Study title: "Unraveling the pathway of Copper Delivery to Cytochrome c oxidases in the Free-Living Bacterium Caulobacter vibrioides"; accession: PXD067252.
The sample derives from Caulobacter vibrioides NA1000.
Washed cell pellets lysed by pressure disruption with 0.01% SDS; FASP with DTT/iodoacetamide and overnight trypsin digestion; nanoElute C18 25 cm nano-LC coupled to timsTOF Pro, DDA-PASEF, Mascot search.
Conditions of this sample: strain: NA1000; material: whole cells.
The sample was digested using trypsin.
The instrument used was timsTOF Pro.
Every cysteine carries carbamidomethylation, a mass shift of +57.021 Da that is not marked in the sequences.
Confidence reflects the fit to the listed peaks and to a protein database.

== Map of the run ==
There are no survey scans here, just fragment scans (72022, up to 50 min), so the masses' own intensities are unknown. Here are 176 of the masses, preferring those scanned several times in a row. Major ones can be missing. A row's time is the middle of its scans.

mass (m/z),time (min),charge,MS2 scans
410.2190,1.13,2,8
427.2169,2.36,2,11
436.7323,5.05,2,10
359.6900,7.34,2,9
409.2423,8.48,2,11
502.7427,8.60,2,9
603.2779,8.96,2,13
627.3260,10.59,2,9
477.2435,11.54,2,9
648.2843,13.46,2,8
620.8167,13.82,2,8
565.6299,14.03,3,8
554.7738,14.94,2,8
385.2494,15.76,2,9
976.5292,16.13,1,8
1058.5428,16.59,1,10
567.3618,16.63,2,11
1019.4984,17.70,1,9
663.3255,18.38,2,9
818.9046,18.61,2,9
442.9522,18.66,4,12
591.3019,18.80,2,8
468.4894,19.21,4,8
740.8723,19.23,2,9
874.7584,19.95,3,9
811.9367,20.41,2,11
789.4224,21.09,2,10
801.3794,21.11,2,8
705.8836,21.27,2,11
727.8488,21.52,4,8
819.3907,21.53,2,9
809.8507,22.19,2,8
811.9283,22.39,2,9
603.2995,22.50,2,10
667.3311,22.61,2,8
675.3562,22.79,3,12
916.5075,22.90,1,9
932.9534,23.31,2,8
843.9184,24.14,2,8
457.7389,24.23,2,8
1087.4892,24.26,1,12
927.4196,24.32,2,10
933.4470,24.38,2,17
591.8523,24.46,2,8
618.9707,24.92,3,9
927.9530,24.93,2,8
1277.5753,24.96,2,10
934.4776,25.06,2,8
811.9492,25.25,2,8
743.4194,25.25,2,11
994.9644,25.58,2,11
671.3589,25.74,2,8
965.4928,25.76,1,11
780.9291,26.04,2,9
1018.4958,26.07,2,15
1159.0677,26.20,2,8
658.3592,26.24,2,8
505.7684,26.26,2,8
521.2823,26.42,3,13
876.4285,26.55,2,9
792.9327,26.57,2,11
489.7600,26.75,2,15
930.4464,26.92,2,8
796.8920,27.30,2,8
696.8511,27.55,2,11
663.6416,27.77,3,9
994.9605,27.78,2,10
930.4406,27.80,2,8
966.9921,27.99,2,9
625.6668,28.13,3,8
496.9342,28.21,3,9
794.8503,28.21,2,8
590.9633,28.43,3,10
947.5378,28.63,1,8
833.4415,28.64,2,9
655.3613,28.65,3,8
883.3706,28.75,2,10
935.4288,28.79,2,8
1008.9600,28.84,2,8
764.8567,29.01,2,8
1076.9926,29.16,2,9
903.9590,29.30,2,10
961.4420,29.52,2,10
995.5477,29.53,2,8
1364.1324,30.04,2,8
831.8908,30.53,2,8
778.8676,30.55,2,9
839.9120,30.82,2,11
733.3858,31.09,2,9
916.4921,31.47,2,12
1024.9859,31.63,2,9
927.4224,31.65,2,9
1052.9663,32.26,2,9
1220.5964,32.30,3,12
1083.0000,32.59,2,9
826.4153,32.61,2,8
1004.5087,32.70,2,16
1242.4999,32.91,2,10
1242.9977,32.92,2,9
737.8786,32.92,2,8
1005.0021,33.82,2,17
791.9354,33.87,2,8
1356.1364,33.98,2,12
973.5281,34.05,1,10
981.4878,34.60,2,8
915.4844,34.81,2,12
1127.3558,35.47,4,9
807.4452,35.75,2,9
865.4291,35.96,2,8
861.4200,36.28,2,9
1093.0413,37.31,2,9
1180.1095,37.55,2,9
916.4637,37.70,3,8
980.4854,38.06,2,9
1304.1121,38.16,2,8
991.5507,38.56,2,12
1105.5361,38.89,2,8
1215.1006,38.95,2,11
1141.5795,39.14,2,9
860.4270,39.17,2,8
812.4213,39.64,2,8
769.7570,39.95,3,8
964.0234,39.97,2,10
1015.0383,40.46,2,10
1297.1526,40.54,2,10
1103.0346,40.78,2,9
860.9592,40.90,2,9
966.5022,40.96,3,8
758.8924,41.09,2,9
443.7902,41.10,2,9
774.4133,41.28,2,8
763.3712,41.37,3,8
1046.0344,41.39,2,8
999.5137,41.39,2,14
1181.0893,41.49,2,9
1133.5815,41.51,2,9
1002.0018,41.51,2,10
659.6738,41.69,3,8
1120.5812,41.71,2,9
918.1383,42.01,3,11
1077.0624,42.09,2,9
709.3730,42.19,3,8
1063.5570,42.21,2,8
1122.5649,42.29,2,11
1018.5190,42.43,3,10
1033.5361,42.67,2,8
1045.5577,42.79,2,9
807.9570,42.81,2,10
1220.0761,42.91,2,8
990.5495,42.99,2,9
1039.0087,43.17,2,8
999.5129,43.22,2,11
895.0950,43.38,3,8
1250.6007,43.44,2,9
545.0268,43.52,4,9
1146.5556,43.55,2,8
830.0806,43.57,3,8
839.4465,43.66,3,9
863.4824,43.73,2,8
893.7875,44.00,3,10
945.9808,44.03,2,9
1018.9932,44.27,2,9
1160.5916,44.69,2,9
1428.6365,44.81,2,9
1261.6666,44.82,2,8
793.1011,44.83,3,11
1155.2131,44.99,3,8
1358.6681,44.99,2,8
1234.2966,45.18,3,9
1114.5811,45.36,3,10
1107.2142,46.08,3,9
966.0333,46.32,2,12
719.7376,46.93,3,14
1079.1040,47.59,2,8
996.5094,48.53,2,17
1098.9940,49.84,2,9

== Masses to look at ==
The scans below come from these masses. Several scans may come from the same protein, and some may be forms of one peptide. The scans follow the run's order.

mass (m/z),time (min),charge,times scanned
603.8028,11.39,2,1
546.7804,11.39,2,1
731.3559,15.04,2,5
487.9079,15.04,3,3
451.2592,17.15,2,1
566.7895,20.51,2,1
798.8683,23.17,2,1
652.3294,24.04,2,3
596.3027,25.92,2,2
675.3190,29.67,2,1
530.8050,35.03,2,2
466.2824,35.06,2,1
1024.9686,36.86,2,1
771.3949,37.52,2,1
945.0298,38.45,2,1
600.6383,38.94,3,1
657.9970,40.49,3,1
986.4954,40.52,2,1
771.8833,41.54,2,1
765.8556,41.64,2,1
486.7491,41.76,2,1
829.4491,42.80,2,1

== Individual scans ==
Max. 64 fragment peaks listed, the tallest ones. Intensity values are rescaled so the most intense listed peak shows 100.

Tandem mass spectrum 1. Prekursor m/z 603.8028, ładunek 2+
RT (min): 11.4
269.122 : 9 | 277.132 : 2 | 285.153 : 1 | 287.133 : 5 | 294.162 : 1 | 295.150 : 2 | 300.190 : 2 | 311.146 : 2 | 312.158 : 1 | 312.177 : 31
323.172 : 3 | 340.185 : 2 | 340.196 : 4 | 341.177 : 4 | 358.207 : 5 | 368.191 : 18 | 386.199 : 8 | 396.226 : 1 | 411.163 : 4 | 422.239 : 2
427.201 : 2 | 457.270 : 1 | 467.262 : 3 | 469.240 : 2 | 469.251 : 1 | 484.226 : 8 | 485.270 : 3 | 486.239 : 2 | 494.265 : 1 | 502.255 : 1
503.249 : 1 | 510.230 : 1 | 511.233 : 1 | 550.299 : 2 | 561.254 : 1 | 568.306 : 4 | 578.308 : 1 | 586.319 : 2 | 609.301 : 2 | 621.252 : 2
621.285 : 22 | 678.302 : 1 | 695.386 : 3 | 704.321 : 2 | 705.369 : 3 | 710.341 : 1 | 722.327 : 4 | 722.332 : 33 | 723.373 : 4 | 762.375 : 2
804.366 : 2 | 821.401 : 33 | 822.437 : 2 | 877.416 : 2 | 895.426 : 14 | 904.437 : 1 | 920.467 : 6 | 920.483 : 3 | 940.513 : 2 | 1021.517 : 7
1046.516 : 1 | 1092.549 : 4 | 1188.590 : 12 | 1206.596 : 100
Putative IDs:
1) GGATVVTHGDHR (near certain)
Peak assignments: 312.177 is y2 | 427.201 is y3 | 484.226 is y4 | 621.285 is y5 | 722.332 is y6 | 821.401 is y7 | 920.467 is y8 | 1021.517 is y9 | 1092.549 is y10 | 287.133 is b4 | 386.199 is b5 | 485.270 is b6 | 586.319 is b7 | 723.373 is b8 | 895.426 is b10 | 295.150 is y2-NH3 | 704.321 is y6-H2O | 804.366 is y7-NH3 | 502.255 is y9-H2O++ | 269.122 is b4-H2O | 368.191 is b5-H2O | 467.262 is b6-H2O | 568.306 is b7-H2O | 705.369 is b8-H2O | 877.416 is b10-H2O | 358.207 is a5 | 695.386 is a8 | 1206.596 is precursor | 300.190 is TVV internal | 411.163 is THGD internal

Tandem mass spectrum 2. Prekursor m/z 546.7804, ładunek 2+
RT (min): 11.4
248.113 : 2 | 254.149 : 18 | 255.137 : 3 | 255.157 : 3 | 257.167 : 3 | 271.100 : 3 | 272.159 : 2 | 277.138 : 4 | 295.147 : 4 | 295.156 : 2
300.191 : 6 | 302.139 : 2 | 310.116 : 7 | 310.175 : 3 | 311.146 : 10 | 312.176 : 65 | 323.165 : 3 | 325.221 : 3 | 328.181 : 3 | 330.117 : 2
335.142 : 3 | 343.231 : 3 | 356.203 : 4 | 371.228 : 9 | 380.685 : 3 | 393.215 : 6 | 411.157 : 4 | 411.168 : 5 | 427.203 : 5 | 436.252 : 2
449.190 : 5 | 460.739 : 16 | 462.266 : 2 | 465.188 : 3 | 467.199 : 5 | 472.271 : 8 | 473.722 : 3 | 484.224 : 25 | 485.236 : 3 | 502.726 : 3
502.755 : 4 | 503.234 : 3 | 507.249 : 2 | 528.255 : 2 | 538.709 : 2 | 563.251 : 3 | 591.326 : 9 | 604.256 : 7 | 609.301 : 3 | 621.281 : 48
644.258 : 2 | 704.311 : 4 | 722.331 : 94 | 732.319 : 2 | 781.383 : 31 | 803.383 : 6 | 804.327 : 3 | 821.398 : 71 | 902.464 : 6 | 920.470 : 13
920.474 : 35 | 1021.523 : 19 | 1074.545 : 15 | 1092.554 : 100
Compared with scan 1, the neutral mass is about 114.04 Da lighter. The peaks in common include scan 1's y2, y3, y4, y5, y6, y7, y8 and y9. Moved by the same mass: that scan's b5 to 272.159 (b3 here), b6 to 371.228 (b4 here), b7 to 472.271 (b5 here), b10 to 781.383 (b8 here).
Putative IDs:
1) ATVVTHGDHR (near certain)
Peak assignments: 312.176 is y2 | 427.203 is y3 | 484.224 is y4 | 621.281 is y5 | 311.146 is y5++ | 722.331 is y6 | 821.398 is y7 | 920.470 is y8 | 460.739 is y8++ | 1021.523 is y9 | 272.159 is b3 | 371.228 is b4 | 472.271 is b5 | 781.383 is b8 | 295.147 is y2-NH3 | 467.199 is y4-NH3 | 604.256 is y5-NH3 | 302.139 is y5-H2O++ | 803.383 is y7-H2O | 902.464 is y8-H2O | 254.149 is b3-H2O | 591.326 is b6-H2O | 343.231 is a4 | 1092.554 is precursor | 300.191 is TVV internal | 310.116 is HGD internal

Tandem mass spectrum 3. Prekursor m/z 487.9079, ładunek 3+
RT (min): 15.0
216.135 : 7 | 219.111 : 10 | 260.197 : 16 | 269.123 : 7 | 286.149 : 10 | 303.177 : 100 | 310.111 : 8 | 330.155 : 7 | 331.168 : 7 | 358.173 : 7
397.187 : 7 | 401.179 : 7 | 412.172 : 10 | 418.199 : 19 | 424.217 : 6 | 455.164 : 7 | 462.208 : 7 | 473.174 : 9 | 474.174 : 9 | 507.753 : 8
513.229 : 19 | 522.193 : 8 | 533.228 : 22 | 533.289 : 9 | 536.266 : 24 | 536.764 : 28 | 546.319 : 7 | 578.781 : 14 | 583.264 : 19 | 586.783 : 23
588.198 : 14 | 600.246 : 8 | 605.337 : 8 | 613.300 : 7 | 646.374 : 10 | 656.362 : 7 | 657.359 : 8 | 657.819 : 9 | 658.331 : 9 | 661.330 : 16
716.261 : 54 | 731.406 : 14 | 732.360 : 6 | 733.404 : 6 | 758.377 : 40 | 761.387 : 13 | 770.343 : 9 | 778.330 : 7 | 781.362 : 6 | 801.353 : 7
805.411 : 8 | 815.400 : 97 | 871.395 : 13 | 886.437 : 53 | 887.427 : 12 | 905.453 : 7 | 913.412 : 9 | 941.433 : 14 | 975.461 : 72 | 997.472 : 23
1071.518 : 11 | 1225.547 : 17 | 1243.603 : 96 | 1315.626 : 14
Putative IDs:
1) FAATGQAGPKDDQR (near certain)
Peak assignments: 303.177 is y2 | 418.199 is y3 | 533.228 is y4 | 661.330 is y5 | 331.168 is y5++ | 758.377 is y6 | 815.400 is y7 | 886.437 is y8 | 507.753 is y9++ | 1071.518 is y10 | 536.266 is y10++ | 586.783 is y11++ | 1243.603 is y12 | 657.819 is y13++ | 219.111 is b2 | 286.149 is y2-NH3 | 401.179 is y3-NH3 | 997.472 is y9-NH3 | 613.300 is y12-H2O++ | 358.173 is ATGQ internal | 536.764 is y10++ 13C

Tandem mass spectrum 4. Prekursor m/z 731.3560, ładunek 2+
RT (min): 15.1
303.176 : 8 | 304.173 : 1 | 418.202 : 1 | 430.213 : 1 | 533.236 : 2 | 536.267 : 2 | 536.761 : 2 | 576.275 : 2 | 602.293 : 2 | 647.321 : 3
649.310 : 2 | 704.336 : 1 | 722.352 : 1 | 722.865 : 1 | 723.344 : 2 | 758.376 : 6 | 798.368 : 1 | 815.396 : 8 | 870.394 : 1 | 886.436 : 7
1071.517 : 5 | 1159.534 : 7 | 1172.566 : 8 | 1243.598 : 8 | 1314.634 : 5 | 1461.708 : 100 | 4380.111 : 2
The same neutral mass as scan 3, in a different charge state and at about the same time. The peaks in common include scan 3's y3, y4, y6, y7, y8, y10, y10++ and y12.
Putative IDs:
1) FAATGQAGPKDDQR (near certain)
Peak assignments: 303.176 is y2 | 418.202 is y3 | 533.236 is y4 | 758.376 is y6 | 815.396 is y7 | 886.436 is y8 | 1071.517 is y10 | 536.267 is y10++ | 1172.566 is y11 | 1243.598 is y12 | 1314.634 is y13 | 576.275 is b6 | 647.321 is b7 | 704.336 is b8 | 1159.534 is b12 | 798.368 is y7-NH3 | 649.310 is y13-NH3++ | 430.213 is b5-H2O | 722.352 is precursor-H2O++ | 1461.708 is precursor

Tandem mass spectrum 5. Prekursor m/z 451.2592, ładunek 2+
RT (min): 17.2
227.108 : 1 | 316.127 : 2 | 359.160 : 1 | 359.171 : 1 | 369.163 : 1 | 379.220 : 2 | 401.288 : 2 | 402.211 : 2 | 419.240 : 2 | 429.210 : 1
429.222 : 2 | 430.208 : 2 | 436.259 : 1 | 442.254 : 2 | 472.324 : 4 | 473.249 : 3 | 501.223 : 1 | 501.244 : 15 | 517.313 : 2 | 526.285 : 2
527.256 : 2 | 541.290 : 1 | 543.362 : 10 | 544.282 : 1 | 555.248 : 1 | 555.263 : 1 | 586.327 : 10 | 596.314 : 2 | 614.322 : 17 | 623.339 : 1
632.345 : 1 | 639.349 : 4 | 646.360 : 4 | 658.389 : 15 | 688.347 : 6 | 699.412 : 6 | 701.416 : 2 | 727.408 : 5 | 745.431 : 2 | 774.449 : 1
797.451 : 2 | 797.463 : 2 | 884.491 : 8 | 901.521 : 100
Putative IDs:
1) SRDAAILR (very likely)
Peak assignments: 401.288 is y3 | 472.324 is y4 | 543.362 is y5 | 658.389 is y6 | 359.171 is b3 | 430.208 is b4 | 501.244 is b5 | 614.322 is b6 | 727.408 is b7 | 797.463 is y7-NH3 | 596.314 is b6-H2O | 402.211 is a4 | 473.249 is a5 | 586.327 is a6 | 699.412 is a7 | 442.254 is precursor-H2O++ | 901.521 is precursor

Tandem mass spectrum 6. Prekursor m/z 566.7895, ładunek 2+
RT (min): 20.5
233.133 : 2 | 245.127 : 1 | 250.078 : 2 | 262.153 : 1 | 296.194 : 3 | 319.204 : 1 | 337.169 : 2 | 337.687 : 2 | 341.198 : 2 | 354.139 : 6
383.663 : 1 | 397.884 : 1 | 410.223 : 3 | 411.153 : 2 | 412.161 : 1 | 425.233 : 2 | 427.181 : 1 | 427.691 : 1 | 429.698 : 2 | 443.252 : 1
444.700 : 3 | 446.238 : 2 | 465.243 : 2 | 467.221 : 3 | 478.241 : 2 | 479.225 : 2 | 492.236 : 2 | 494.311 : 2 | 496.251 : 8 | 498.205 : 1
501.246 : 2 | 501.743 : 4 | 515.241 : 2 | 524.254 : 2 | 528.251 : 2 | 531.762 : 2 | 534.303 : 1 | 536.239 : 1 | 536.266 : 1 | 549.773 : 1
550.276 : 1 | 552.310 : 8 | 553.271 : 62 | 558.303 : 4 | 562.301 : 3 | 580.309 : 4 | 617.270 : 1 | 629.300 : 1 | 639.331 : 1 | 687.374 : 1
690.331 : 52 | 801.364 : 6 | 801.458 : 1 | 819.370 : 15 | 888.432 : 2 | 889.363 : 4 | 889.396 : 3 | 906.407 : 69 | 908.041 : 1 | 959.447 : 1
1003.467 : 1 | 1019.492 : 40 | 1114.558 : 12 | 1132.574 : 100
Putative IDs:
1) LLSEHGSFSR (near certain)
Peak assignments: 262.153 is y2 | 496.251 is y4 | 553.271 is y5 | 690.331 is y6 | 819.370 is y7 | 906.407 is y8 | 1019.492 is y9 | 443.252 is b4 | 580.309 is b5 | 245.127 is y2-NH3 | 478.241 is y4-H2O | 479.225 is y4-NH3 | 801.364 is y7-H2O | 444.700 is y8-H2O++ | 501.246 is y9-H2O++ | 296.194 is b3-H2O | 562.301 is b5-H2O | 552.310 is a5 | 1132.574 is precursor | 354.139 is SEH internal | 467.221 is LSEH internal

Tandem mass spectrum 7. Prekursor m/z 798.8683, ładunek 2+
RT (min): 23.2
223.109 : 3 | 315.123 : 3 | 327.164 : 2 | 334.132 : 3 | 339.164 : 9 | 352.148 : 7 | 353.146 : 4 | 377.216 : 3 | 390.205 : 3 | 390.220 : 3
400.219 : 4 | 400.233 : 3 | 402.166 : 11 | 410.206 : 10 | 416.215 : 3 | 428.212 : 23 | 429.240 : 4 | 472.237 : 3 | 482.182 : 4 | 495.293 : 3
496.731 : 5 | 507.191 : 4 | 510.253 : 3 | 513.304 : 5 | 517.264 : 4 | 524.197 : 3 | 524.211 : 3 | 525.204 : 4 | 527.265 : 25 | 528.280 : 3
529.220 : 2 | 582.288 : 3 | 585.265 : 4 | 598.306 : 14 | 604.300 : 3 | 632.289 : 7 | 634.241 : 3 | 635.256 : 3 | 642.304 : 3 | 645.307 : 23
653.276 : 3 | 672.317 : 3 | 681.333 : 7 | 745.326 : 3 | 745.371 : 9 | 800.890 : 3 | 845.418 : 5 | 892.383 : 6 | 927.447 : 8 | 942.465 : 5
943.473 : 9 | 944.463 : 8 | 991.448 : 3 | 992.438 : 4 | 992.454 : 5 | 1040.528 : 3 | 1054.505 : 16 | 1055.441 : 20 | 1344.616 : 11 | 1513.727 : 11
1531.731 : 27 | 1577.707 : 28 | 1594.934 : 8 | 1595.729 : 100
Putative IDs: no peptide assigned

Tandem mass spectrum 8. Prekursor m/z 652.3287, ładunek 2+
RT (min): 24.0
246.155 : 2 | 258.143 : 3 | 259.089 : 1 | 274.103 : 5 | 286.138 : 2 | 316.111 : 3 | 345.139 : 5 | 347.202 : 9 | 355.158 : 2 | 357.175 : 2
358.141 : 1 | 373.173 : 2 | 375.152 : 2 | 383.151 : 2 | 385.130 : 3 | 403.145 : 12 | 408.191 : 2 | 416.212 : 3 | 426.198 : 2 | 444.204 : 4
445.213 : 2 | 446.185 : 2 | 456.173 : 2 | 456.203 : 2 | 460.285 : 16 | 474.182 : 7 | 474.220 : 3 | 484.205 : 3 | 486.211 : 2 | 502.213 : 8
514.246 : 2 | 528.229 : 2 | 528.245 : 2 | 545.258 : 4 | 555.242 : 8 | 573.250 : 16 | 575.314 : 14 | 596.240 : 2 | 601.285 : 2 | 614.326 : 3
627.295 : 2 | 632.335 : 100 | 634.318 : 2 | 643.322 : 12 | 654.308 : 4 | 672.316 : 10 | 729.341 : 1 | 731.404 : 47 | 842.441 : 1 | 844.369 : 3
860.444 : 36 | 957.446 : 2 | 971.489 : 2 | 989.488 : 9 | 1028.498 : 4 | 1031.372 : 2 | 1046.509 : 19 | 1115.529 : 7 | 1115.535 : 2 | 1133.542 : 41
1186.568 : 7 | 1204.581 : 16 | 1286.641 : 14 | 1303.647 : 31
Putative IDs:
1) VASGEEVGDITAR (near certain)
Peak assignments: 246.155 is y2 | 347.202 is y3 | 460.285 is y4 | 575.314 is y5 | 632.335 is y6 | 731.404 is y7 | 860.444 is y8 | 989.488 is y9 | 1046.509 is y10 | 1133.542 is y11 | 1204.581 is y12 | 258.143 is b3 | 444.204 is b5 | 573.250 is b6 | 672.316 is b7 | 729.341 is b8 | 844.369 is b9 | 957.446 is b10 | 614.326 is y6-H2O | 842.441 is y8-H2O | 971.489 is y9-H2O | 1028.498 is y10-H2O | 1115.535 is y11-H2O | 1186.568 is y12-H2O | 426.198 is b5-H2O | 555.242 is b6-H2O | 654.308 is b7-H2O | 416.212 is a5 | 545.258 is a6 | 643.322 is precursor-H2O++ | 1303.647 is precursor | 274.103 is SGE internal | 286.138 is EVG internal | 316.111 is GEE internal | 345.139 is ASGE internal | 403.145 is SGEE internal

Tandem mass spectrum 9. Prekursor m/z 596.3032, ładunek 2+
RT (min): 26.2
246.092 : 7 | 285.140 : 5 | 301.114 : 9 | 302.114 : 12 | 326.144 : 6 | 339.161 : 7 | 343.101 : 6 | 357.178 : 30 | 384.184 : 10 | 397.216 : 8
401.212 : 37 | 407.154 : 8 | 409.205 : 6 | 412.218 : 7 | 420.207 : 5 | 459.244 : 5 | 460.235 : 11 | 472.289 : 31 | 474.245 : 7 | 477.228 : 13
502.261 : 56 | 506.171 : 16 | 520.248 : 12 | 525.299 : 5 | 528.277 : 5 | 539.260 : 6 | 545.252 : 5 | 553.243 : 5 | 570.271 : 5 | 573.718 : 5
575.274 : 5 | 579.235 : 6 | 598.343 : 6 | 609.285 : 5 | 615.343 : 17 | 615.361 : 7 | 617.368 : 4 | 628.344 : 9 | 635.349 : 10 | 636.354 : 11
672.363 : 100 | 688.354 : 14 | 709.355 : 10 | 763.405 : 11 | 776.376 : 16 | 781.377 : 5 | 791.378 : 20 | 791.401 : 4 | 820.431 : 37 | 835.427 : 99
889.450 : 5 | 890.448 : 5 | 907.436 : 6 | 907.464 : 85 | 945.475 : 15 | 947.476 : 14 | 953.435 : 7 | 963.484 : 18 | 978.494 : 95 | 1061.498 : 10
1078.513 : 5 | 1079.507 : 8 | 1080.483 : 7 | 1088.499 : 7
Putative IDs:
1) IDQYGLTPER (near certain)
Peak assignments: 401.212 is y3 | 502.261 is y4 | 615.343 is y5 | 672.363 is y6 | 835.427 is y7 | 963.484 is y8 | 1078.513 is y9 | 357.178 is b3 | 791.401 is b7 | 384.184 is y3-NH3 | 945.475 is y8-H2O | 1061.498 is y9-NH3 | 339.161 is b3-H2O | 407.154 is DQY internal

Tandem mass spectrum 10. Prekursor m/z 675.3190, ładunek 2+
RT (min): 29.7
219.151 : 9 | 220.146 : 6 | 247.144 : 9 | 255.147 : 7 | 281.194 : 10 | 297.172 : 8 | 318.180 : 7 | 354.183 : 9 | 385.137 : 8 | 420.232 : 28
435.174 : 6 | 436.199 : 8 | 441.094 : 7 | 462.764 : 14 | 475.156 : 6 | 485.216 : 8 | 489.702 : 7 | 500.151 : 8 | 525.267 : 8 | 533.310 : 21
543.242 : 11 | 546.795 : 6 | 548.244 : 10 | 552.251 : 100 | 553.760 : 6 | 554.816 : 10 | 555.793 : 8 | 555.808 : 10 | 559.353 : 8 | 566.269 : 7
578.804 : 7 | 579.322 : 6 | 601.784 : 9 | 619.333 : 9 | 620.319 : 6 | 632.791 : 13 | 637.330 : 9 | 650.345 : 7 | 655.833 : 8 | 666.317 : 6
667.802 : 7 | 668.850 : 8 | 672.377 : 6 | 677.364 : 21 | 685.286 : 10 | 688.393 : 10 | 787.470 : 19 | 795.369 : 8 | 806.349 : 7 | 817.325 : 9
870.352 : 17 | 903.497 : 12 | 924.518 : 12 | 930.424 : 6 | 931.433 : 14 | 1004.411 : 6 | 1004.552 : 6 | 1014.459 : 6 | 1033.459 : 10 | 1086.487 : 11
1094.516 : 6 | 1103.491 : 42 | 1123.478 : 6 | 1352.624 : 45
Putative IDs:
1) FVADCSHLWSK (near certain)
Peak assignments: 420.232 is y3 | 533.310 is y4 | 1103.491 is y9 | 552.251 is y9++ | 601.784 is y10++ | 247.144 is b2 | 318.180 is b3 | 817.325 is b7 | 930.424 is b8 | 1014.459 is y8-H2O | 1086.487 is y9-NH3 | 543.242 is y9-H2O++ | 219.151 is a2 | 666.317 is precursor-H2O++

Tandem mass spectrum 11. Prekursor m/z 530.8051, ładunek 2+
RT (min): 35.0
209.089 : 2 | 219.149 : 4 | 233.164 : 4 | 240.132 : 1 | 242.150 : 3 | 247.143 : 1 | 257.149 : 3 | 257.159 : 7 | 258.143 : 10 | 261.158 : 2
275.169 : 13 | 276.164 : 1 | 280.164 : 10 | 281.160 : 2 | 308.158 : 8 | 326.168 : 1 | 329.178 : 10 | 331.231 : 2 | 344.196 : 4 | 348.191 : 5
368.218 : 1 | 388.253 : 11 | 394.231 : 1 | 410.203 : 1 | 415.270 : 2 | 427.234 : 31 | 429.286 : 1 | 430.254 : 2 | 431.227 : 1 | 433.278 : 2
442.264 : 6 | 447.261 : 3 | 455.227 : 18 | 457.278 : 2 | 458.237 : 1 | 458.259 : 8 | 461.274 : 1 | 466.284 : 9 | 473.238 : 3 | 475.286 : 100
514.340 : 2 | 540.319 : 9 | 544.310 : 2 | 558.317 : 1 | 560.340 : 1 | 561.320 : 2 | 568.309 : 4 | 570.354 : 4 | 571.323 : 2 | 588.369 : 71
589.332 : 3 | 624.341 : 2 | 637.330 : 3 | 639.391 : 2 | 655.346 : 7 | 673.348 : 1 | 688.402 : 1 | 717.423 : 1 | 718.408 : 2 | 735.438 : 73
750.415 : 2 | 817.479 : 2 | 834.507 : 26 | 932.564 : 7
Putative IDs:
1) EPVFISIQK (near certain)
Peak assignments: 275.169 is y2 | 388.253 is y3 | 475.286 is y4 | 588.369 is y5 | 735.438 is y6 | 368.218 is y6++ | 834.507 is y7 | 466.284 is y8++ | 326.168 is b3 | 473.238 is b4 | 673.348 is b6 | 257.159 is y2-H2O | 258.143 is y2-NH3 | 457.278 is y4-H2O | 458.259 is y4-NH3 | 570.354 is y5-H2O | 717.423 is y6-H2O | 718.408 is y6-NH3 | 817.479 is y7-NH3 | 209.089 is b2-H2O | 308.158 is b3-H2O | 455.227 is b4-H2O | 568.309 is b5-H2O | 655.346 is b6-H2O | 219.149 is VF-CO internal | 233.164 is FI-CO internal | 242.150 is IQ internal | 247.143 is VF internal | 261.158 is FI internal | 329.178 is SIQ internal | 344.196 is PVF internal | 348.191 is FIS internal | 442.264 is ISIQ internal | 447.261 is VFIS internal | 461.274 is FISI internal | 544.310 is PVFIS internal

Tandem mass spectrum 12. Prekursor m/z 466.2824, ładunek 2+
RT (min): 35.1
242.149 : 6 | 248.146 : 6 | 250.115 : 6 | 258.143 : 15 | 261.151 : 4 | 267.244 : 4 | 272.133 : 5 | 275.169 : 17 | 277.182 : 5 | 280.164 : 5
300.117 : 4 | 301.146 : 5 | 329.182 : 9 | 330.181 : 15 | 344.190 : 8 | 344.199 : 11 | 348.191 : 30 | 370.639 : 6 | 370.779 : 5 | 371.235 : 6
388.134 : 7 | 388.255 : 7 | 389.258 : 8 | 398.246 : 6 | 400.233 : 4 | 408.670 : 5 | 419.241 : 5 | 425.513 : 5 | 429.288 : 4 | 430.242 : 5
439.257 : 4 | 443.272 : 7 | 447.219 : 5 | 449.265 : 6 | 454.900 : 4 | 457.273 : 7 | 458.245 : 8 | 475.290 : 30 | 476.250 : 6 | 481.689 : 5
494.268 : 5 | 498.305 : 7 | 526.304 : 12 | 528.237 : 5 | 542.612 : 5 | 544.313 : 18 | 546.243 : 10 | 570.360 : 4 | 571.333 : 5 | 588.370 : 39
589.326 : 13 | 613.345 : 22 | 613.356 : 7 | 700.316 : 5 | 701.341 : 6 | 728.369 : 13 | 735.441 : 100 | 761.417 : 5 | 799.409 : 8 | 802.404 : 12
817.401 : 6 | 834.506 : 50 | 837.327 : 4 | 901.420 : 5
Against scan 11, the neutral mass is about 129.05 Da lighter. Recurring here: that scan's y2, y3, y4, y5, y6 and y7. Shifted by that mass: scan 11's b4 to 344.199 (b3 here), b6 to 544.313 (b5 here).
Putative IDs:
1) PVFISIQK (near certain)
Peak assignments: 275.169 is y2 | 388.255 is y3 | 475.290 is y4 | 588.370 is y5 | 735.441 is y6 | 834.506 is y7 | 344.199 is b3 | 457.273 is b4 | 544.313 is b5 | 258.143 is y2-NH3 | 371.235 is y3-NH3 | 570.360 is y5-H2O | 526.304 is b5-H2O | 429.288 is a4 | 242.149 is IQ internal | 329.182 is SIQ internal | 330.181 is FIS-H2O internal | 348.191 is FIS internal

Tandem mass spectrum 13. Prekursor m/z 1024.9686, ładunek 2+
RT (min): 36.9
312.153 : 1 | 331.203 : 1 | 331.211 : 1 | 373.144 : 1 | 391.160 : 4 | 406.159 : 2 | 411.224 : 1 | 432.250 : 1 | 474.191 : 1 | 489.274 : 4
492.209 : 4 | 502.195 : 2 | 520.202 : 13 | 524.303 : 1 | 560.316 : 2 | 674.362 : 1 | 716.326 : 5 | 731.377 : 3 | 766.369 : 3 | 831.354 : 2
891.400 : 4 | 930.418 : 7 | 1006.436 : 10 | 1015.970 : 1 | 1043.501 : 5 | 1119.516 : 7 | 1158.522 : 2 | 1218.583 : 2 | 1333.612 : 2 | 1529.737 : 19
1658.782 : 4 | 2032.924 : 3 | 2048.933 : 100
Putative IDs:
1) GGFEEPVDVIDCGNAGTGVR (near certain)
Peak assignments: 331.211 is y3 | 432.250 is y4 | 489.274 is y5 | 560.316 is y6 | 674.362 is y7 | 731.377 is y8 | 891.400 is y9 | 1006.436 is y10 | 1119.516 is y11 | 1218.583 is y12 | 1333.612 is y13 | 1529.737 is y15 | 1658.782 is y16 | 391.160 is b4 | 520.202 is b5 | 716.326 is b7 | 831.354 is b8 | 930.418 is b9 | 1043.501 is b10 | 1158.522 is b11 | 373.144 is b4-H2O | 502.195 is b5-H2O | 492.209 is a5 | 1015.970 is precursor-H2O++ | 2048.933 is precursor | 312.153 is PVD internal | 406.159 is FEE internal | 411.224 is PVDV internal | 524.303 is PVDVI internal

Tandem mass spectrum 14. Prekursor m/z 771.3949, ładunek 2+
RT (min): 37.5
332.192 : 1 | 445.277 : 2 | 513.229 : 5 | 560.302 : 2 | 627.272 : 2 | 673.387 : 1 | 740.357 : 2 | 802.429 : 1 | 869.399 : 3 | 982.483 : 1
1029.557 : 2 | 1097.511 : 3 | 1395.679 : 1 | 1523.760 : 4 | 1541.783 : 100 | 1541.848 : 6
Putative IDs:
1) QS[Dehydrated]SLDNLEIDLNAK (long shot)
2) QSS[Dehydrated]LDNLEIDLNAK (long shot)
3) QSSLD[Dehydrated]NLEIDLNAK (long shot)
Peak assignments under the best match: 332.192 is y3 | 445.277 is y4 | 560.302 is y5 | 673.387 is y6 | 802.429 is y7 | 1029.557 is y9 | 513.229 is b5 | 627.272 is b6 | 740.357 is b7 | 869.399 is b8 | 982.483 is b9 | 1097.511 is b10 | 1395.679 is b13 | 1541.783 is precursor

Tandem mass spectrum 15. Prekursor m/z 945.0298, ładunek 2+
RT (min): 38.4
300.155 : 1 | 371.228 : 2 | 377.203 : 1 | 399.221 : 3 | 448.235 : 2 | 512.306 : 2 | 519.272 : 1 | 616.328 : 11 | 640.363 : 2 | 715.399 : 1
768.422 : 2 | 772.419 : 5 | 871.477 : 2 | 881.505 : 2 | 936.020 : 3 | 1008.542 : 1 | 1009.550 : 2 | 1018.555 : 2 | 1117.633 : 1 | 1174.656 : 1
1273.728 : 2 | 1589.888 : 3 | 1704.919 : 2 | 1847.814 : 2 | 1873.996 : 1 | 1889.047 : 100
Putative IDs:
1) AIDVIQQLHVGVPAATEK (near certain)
Peak assignments: 377.203 is y3 | 448.235 is y4 | 519.272 is y5 | 616.328 is y6 | 715.399 is y7 | 772.419 is y8 | 871.477 is y9 | 1008.542 is y10 | 1589.888 is y15 | 1704.919 is y16 | 300.155 is b3 | 399.221 is b4 | 512.306 is b5 | 640.363 is b6 | 768.422 is b7 | 881.505 is b8 | 1018.555 is b9 | 1117.633 is b10 | 1174.656 is b11 | 1273.728 is b12 | 371.228 is a4 | 936.020 is precursor-H2O++ | 1889.047 is precursor | 1009.550 is y10 13C

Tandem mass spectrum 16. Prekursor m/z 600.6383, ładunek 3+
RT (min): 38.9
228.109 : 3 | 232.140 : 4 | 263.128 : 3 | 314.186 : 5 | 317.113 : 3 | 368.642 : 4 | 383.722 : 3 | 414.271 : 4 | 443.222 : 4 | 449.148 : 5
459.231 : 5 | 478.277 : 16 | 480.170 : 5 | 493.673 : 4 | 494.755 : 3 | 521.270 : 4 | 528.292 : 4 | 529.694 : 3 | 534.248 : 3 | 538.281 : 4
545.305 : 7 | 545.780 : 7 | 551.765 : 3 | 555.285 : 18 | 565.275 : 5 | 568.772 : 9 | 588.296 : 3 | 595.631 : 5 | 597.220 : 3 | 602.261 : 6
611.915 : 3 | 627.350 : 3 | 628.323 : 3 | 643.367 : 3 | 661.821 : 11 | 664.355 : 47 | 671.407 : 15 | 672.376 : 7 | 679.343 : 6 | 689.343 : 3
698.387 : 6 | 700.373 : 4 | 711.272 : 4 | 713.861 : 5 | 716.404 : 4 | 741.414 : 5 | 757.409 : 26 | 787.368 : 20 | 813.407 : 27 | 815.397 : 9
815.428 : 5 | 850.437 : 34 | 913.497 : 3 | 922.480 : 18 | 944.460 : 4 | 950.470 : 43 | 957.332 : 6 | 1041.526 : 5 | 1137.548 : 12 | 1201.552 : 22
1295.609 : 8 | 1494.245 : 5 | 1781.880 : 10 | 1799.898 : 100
Putative IDs:
1) IRDLEADHWWFVGR (near certain)
Peak assignments: 232.140 is y2 | 478.277 is y4 | 664.355 is y5 | 850.437 is y6 | 551.765 is y8++ | 627.350 is b5 | 698.387 is b6 | 813.407 is b7 | 950.470 is b8 | 568.772 is b9++ | 661.821 is b10++ | 314.186 is y3-NH3 | 922.480 is a8 | 1799.898 is precursor

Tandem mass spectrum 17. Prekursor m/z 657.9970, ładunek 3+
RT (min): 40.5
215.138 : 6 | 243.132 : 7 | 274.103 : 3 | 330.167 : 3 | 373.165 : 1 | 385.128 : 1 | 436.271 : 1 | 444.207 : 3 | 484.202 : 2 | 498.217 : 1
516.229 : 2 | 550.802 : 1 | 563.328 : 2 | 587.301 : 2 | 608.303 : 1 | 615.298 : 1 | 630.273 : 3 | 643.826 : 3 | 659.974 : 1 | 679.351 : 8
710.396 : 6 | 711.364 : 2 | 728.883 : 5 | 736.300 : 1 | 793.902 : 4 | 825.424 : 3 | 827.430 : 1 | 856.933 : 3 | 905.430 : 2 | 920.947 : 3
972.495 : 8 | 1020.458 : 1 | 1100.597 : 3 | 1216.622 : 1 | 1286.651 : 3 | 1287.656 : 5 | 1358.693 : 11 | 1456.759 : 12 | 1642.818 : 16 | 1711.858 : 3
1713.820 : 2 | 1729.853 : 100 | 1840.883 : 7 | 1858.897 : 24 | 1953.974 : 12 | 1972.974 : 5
Putative IDs:
1) LESGEVAADKFDFQFLR (near certain)
Peak assignments: 563.328 is y4 | 710.396 is y5 | 825.424 is y6 | 972.495 is y7 | 1100.597 is y8 | 550.802 is y8++ | 608.303 is y9++ | 1286.651 is y10 | 643.826 is y10++ | 679.351 is y11++ | 1456.759 is y12 | 728.883 is y12++ | 1642.818 is y14 | 1729.853 is y15 | 1858.897 is y16 | 243.132 is b2 | 330.167 is b3 | 516.229 is b5 | 615.298 is b6 | 1711.858 is y15-H2O | 1840.883 is y16-H2O | 920.947 is y16-H2O++ | 498.217 is b5-H2O | 215.138 is a2 | 587.301 is a6 | 274.103 is ESG internal

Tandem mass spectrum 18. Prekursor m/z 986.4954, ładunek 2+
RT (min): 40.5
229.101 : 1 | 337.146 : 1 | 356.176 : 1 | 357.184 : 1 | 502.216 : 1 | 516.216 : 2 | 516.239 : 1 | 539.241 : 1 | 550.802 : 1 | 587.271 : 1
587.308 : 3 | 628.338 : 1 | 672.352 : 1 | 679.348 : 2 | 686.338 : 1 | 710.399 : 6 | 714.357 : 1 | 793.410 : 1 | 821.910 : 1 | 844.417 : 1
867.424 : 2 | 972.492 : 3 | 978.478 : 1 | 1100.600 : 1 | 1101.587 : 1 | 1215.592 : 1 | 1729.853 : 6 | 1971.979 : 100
The same neutral mass as scan 17, at another charge and at about the same time. Shared peaks include scan 17's b5, y5, y7, y8, y8++, y11++ and y15.
Putative IDs:
1) LESGEVAADKFDFQFLR (near certain)
Peak assignments: 710.399 is y5 | 972.492 is y7 | 1100.600 is y8 | 550.802 is y8++ | 1215.592 is y9 | 679.348 is y11++ | 793.410 is y13++ | 821.910 is y14++ | 1729.853 is y15 | 516.239 is b5 | 686.338 is b7 | 1971.979 is precursor

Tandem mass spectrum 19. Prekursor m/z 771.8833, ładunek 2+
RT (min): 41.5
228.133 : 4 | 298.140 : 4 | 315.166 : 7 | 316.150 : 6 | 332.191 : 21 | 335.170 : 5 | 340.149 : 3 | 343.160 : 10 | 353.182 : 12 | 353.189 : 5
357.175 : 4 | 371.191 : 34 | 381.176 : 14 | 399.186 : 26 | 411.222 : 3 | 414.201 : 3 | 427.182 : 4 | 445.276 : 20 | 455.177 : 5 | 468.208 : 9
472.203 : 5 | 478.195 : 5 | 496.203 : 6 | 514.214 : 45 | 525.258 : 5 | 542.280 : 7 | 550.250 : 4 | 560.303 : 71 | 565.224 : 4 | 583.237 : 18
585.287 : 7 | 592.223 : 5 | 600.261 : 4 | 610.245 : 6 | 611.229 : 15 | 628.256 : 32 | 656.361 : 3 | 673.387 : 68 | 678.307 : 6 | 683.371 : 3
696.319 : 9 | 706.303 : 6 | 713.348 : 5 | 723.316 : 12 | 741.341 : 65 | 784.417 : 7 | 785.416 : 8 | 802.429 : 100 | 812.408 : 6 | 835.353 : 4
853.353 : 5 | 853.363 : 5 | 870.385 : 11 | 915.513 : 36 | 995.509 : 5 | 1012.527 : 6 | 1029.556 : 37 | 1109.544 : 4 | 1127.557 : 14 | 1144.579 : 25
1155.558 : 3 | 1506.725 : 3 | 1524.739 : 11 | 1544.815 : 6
Putative IDs:
1) [Gln->pyro-Glu]-QSSLDNLEIDLNAK (near certain)
Peak assignments: 332.191 is y3 | 445.276 is y4 | 560.303 is y5 | 673.387 is y6 | 802.429 is y7 | 915.513 is y8 | 1029.556 is y9 | 1144.579 is y10 | 399.186 is b4 | 514.214 is b5 | 628.256 is b6 | 741.341 is b7 | 870.385 is b8 | 315.166 is y3-NH3 | 656.361 is y6-NH3 | 784.417 is y7-H2O | 1012.527 is y9-NH3 | 1127.557 is y10-NH3 | 381.176 is b4-H2O | 496.203 is b5-H2O | 610.245 is b6-H2O | 611.229 is b6-NH3 | 853.353 is b8-NH3 | 371.191 is a4 | 600.261 is a6 | 713.348 is a7 | 228.133 is NL internal | 298.140 is SLD-H2O internal | 316.150 is SLD internal | 343.160 is LDN internal | 357.175 is NLE internal | 472.203 is DNLE internal

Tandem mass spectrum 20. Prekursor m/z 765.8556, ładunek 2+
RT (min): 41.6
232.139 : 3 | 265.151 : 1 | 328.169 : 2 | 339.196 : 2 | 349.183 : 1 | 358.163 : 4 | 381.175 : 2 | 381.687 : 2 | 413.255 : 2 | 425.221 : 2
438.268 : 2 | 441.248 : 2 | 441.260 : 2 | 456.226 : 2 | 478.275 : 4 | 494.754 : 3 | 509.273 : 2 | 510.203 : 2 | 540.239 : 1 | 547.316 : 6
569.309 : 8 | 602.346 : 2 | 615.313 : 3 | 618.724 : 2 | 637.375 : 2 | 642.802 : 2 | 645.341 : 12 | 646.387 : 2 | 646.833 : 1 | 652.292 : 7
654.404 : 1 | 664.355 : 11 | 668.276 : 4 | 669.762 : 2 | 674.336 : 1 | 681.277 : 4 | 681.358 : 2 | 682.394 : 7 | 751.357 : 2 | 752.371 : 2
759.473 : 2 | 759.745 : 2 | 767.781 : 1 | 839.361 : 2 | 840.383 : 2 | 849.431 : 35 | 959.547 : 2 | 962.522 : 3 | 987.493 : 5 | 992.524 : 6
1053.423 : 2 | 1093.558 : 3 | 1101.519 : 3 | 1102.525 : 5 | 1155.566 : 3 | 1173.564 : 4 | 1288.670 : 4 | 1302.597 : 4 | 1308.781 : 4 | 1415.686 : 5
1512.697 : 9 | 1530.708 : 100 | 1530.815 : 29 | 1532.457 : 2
Relative to scan 16, the neutral mass is about 269.20 Da lighter. The peaks in common include that scan's y2, y4 and y5. Shifted by that mass: that scan's b5 to 358.163 (b3 here), b8 to 681.277 (b6 here).
Putative IDs:
1) DLEADHWWFVGR (near certain)
Peak assignments: 232.139 is y2 | 478.275 is y4 | 664.355 is y5 | 987.493 is y7 | 1102.525 is y8 | 1173.564 is y9 | 1302.597 is y10 | 1415.686 is y11 | 358.163 is b3 | 681.277 is b6 | 1053.423 is b8 | 1155.566 is y9-H2O | 642.802 is y10-H2O++ | 1530.708 is precursor

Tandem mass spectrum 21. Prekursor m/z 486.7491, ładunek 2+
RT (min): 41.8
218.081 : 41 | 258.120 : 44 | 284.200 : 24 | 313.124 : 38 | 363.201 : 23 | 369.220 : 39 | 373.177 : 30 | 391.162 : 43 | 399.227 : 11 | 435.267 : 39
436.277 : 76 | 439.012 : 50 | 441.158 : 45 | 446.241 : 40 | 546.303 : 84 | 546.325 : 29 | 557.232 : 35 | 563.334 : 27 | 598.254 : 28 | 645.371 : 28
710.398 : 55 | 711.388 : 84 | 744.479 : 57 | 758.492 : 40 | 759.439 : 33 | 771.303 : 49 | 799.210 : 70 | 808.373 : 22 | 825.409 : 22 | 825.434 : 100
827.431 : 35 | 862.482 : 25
Relative to scan 17, this peptide measures about 999.49 Da lighter. Shared peaks include scan 17's y4, y5 and y6.
Putative IDs:
1) FDFQFLR (near certain)
Peak assignments: 435.267 is y3 | 563.334 is y4 | 710.398 is y5 | 825.434 is y6 | 546.303 is y4-NH3 | 391.162 is DFQ internal

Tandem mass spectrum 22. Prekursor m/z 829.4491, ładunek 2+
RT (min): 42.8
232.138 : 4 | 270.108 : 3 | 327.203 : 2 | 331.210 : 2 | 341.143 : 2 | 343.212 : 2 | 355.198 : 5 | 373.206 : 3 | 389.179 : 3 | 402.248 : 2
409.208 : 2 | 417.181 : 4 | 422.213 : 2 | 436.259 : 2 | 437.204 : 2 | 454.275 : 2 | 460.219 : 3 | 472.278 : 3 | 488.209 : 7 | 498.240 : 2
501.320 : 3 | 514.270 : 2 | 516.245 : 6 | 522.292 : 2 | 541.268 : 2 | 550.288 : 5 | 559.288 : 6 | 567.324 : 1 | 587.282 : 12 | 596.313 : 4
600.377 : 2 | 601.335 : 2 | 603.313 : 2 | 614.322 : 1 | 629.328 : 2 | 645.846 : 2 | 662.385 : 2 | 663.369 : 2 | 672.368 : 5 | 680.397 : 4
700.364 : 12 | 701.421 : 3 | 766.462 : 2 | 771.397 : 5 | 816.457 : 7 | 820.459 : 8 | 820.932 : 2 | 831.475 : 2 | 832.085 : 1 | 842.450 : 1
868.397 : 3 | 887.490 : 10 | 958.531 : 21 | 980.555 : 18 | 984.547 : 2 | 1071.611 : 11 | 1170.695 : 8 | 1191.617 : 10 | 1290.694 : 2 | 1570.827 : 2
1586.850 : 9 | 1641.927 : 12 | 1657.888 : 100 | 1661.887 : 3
Putative IDs:
1) APGDFVLAADTVVAVGR (near certain)
Peak assignments: 232.138 is y2 | 331.210 is y3 | 402.248 is y4 | 501.320 is y5 | 600.377 is y6 | 701.421 is y7 | 816.457 is y8 | 887.490 is y9 | 958.531 is y10 | 1071.611 is y11 | 1170.695 is y12 | 1586.850 is y16 | 341.143 is b4 | 488.209 is b5 | 587.282 is b6 | 700.364 is b7 | 771.397 is b8 | 842.450 is b9 | 460.219 is a5 | 559.288 is a6 | 672.368 is a7 | 820.459 is precursor-H2O++ | 820.932 is precursor-NH3++ | 1657.888 is precursor | 270.108 is PGD internal | 327.203 is VAVG internal | 516.245 is PGDFV internal | 629.328 is PGDFVL internal

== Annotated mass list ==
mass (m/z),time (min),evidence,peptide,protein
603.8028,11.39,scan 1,GGATVVTHGDHR,aroA
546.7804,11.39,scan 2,ATVVTHGDHR,aroA
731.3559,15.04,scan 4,FAATGQAGPKDDQR,ExbD-family protein (A0A0H3C4A4)
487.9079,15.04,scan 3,FAATGQAGPKDDQR,ExbD-family protein (A0A0H3C4A4)
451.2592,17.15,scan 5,SRDAAILR,Conserved hypothetical membrane protein (A0A0H3CDJ6)
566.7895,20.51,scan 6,LLSEHGSFSR,LysR-family transcriptional regulator (A0A0H3CCL0)
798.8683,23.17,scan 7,unknown,-
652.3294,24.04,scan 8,VASGEEVGDITAR,aroA
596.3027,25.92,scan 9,IDQYGLTPER,Conserved hypothetical membrane protein (A0A0H3CDJ6)
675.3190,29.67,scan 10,FVADCSHLWSK,Dimeric ferredoxin-like protein (A0A0H3C9L3)
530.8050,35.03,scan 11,EPVFISIQK,ExbD-family protein (A0A0H3C4A4)
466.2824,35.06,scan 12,PVFISIQK,ExbD-family protein (A0A0H3C4A4)
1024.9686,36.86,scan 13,GGFEEPVDVIDCGNAGTGVR,aroA
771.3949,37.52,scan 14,QS[Dehydrated]SLDNLEIDLNAK (site uncertain),ExbD-family protein (A0A0H3C4A4)
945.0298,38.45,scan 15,AIDVIQQLHVGVPAATEK,Dimeric ferredoxin-like protein (A0A0H3C9L3)
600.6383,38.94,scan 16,IRDLEADHWWFVGR,Methyltransferase (A0A0H3CAG4)
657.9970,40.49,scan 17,LESGEVAADKFDFQFLR,Conserved hypothetical membrane protein (A0A0H3CDJ6)
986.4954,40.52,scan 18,LESGEVAADKFDFQFLR,Conserved hypothetical membrane protein (A0A0H3CDJ6)
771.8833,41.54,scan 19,[Gln->pyro-Glu]-QSSLDNLEIDLNAK,ExbD-family protein (A0A0H3C4A4)
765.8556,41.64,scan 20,DLEADHWWFVGR,Methyltransferase (A0A0H3CAG4)
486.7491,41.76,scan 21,FDFQFLR,Conserved hypothetical membrane protein (A0A0H3CDJ6)
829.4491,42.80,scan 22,APGDFVLAADTVVAVGR,dTTP/UTP pyrophosphatase (A0A0H3CAF3)

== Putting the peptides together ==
- Scans 1, 2, 8 and 13: 4 peptides of 3-phosphoshikimate 1-carboxyvinyltransferase (aroA, B8H6A8). These scans cover residues 80-99, 292-304 and 387-398 of its 443 residues.
- Scans 3, 4, 11, 12, 14 and 19: 4 peptides of ExbD-family protein (CCNA_00324, A0A0H3C4A4). These scans cover residues 70-78 and 88-115 of its 152 residues.
- Scans 5, 9, 17, 18 and 21: 4 peptides of Conserved hypothetical membrane protein (CCNA_03532, A0A0H3CDJ6). These scans cover residues 6-13, 313-322 and 390-406 of its 582 residues.
- Scans 10 and 15: 2 peptides of Dimeric ferredoxin-like protein (CCNA_02350, A0A0H3C9L3). These scans cover residues 62-79 and 113-123 of its 132 residues.
- Scans 16 and 20: 2 peptides of Methyltransferase (CCNA_02985, A0A0H3CAG4). These scans cover residues 9-22 of its 241 residues.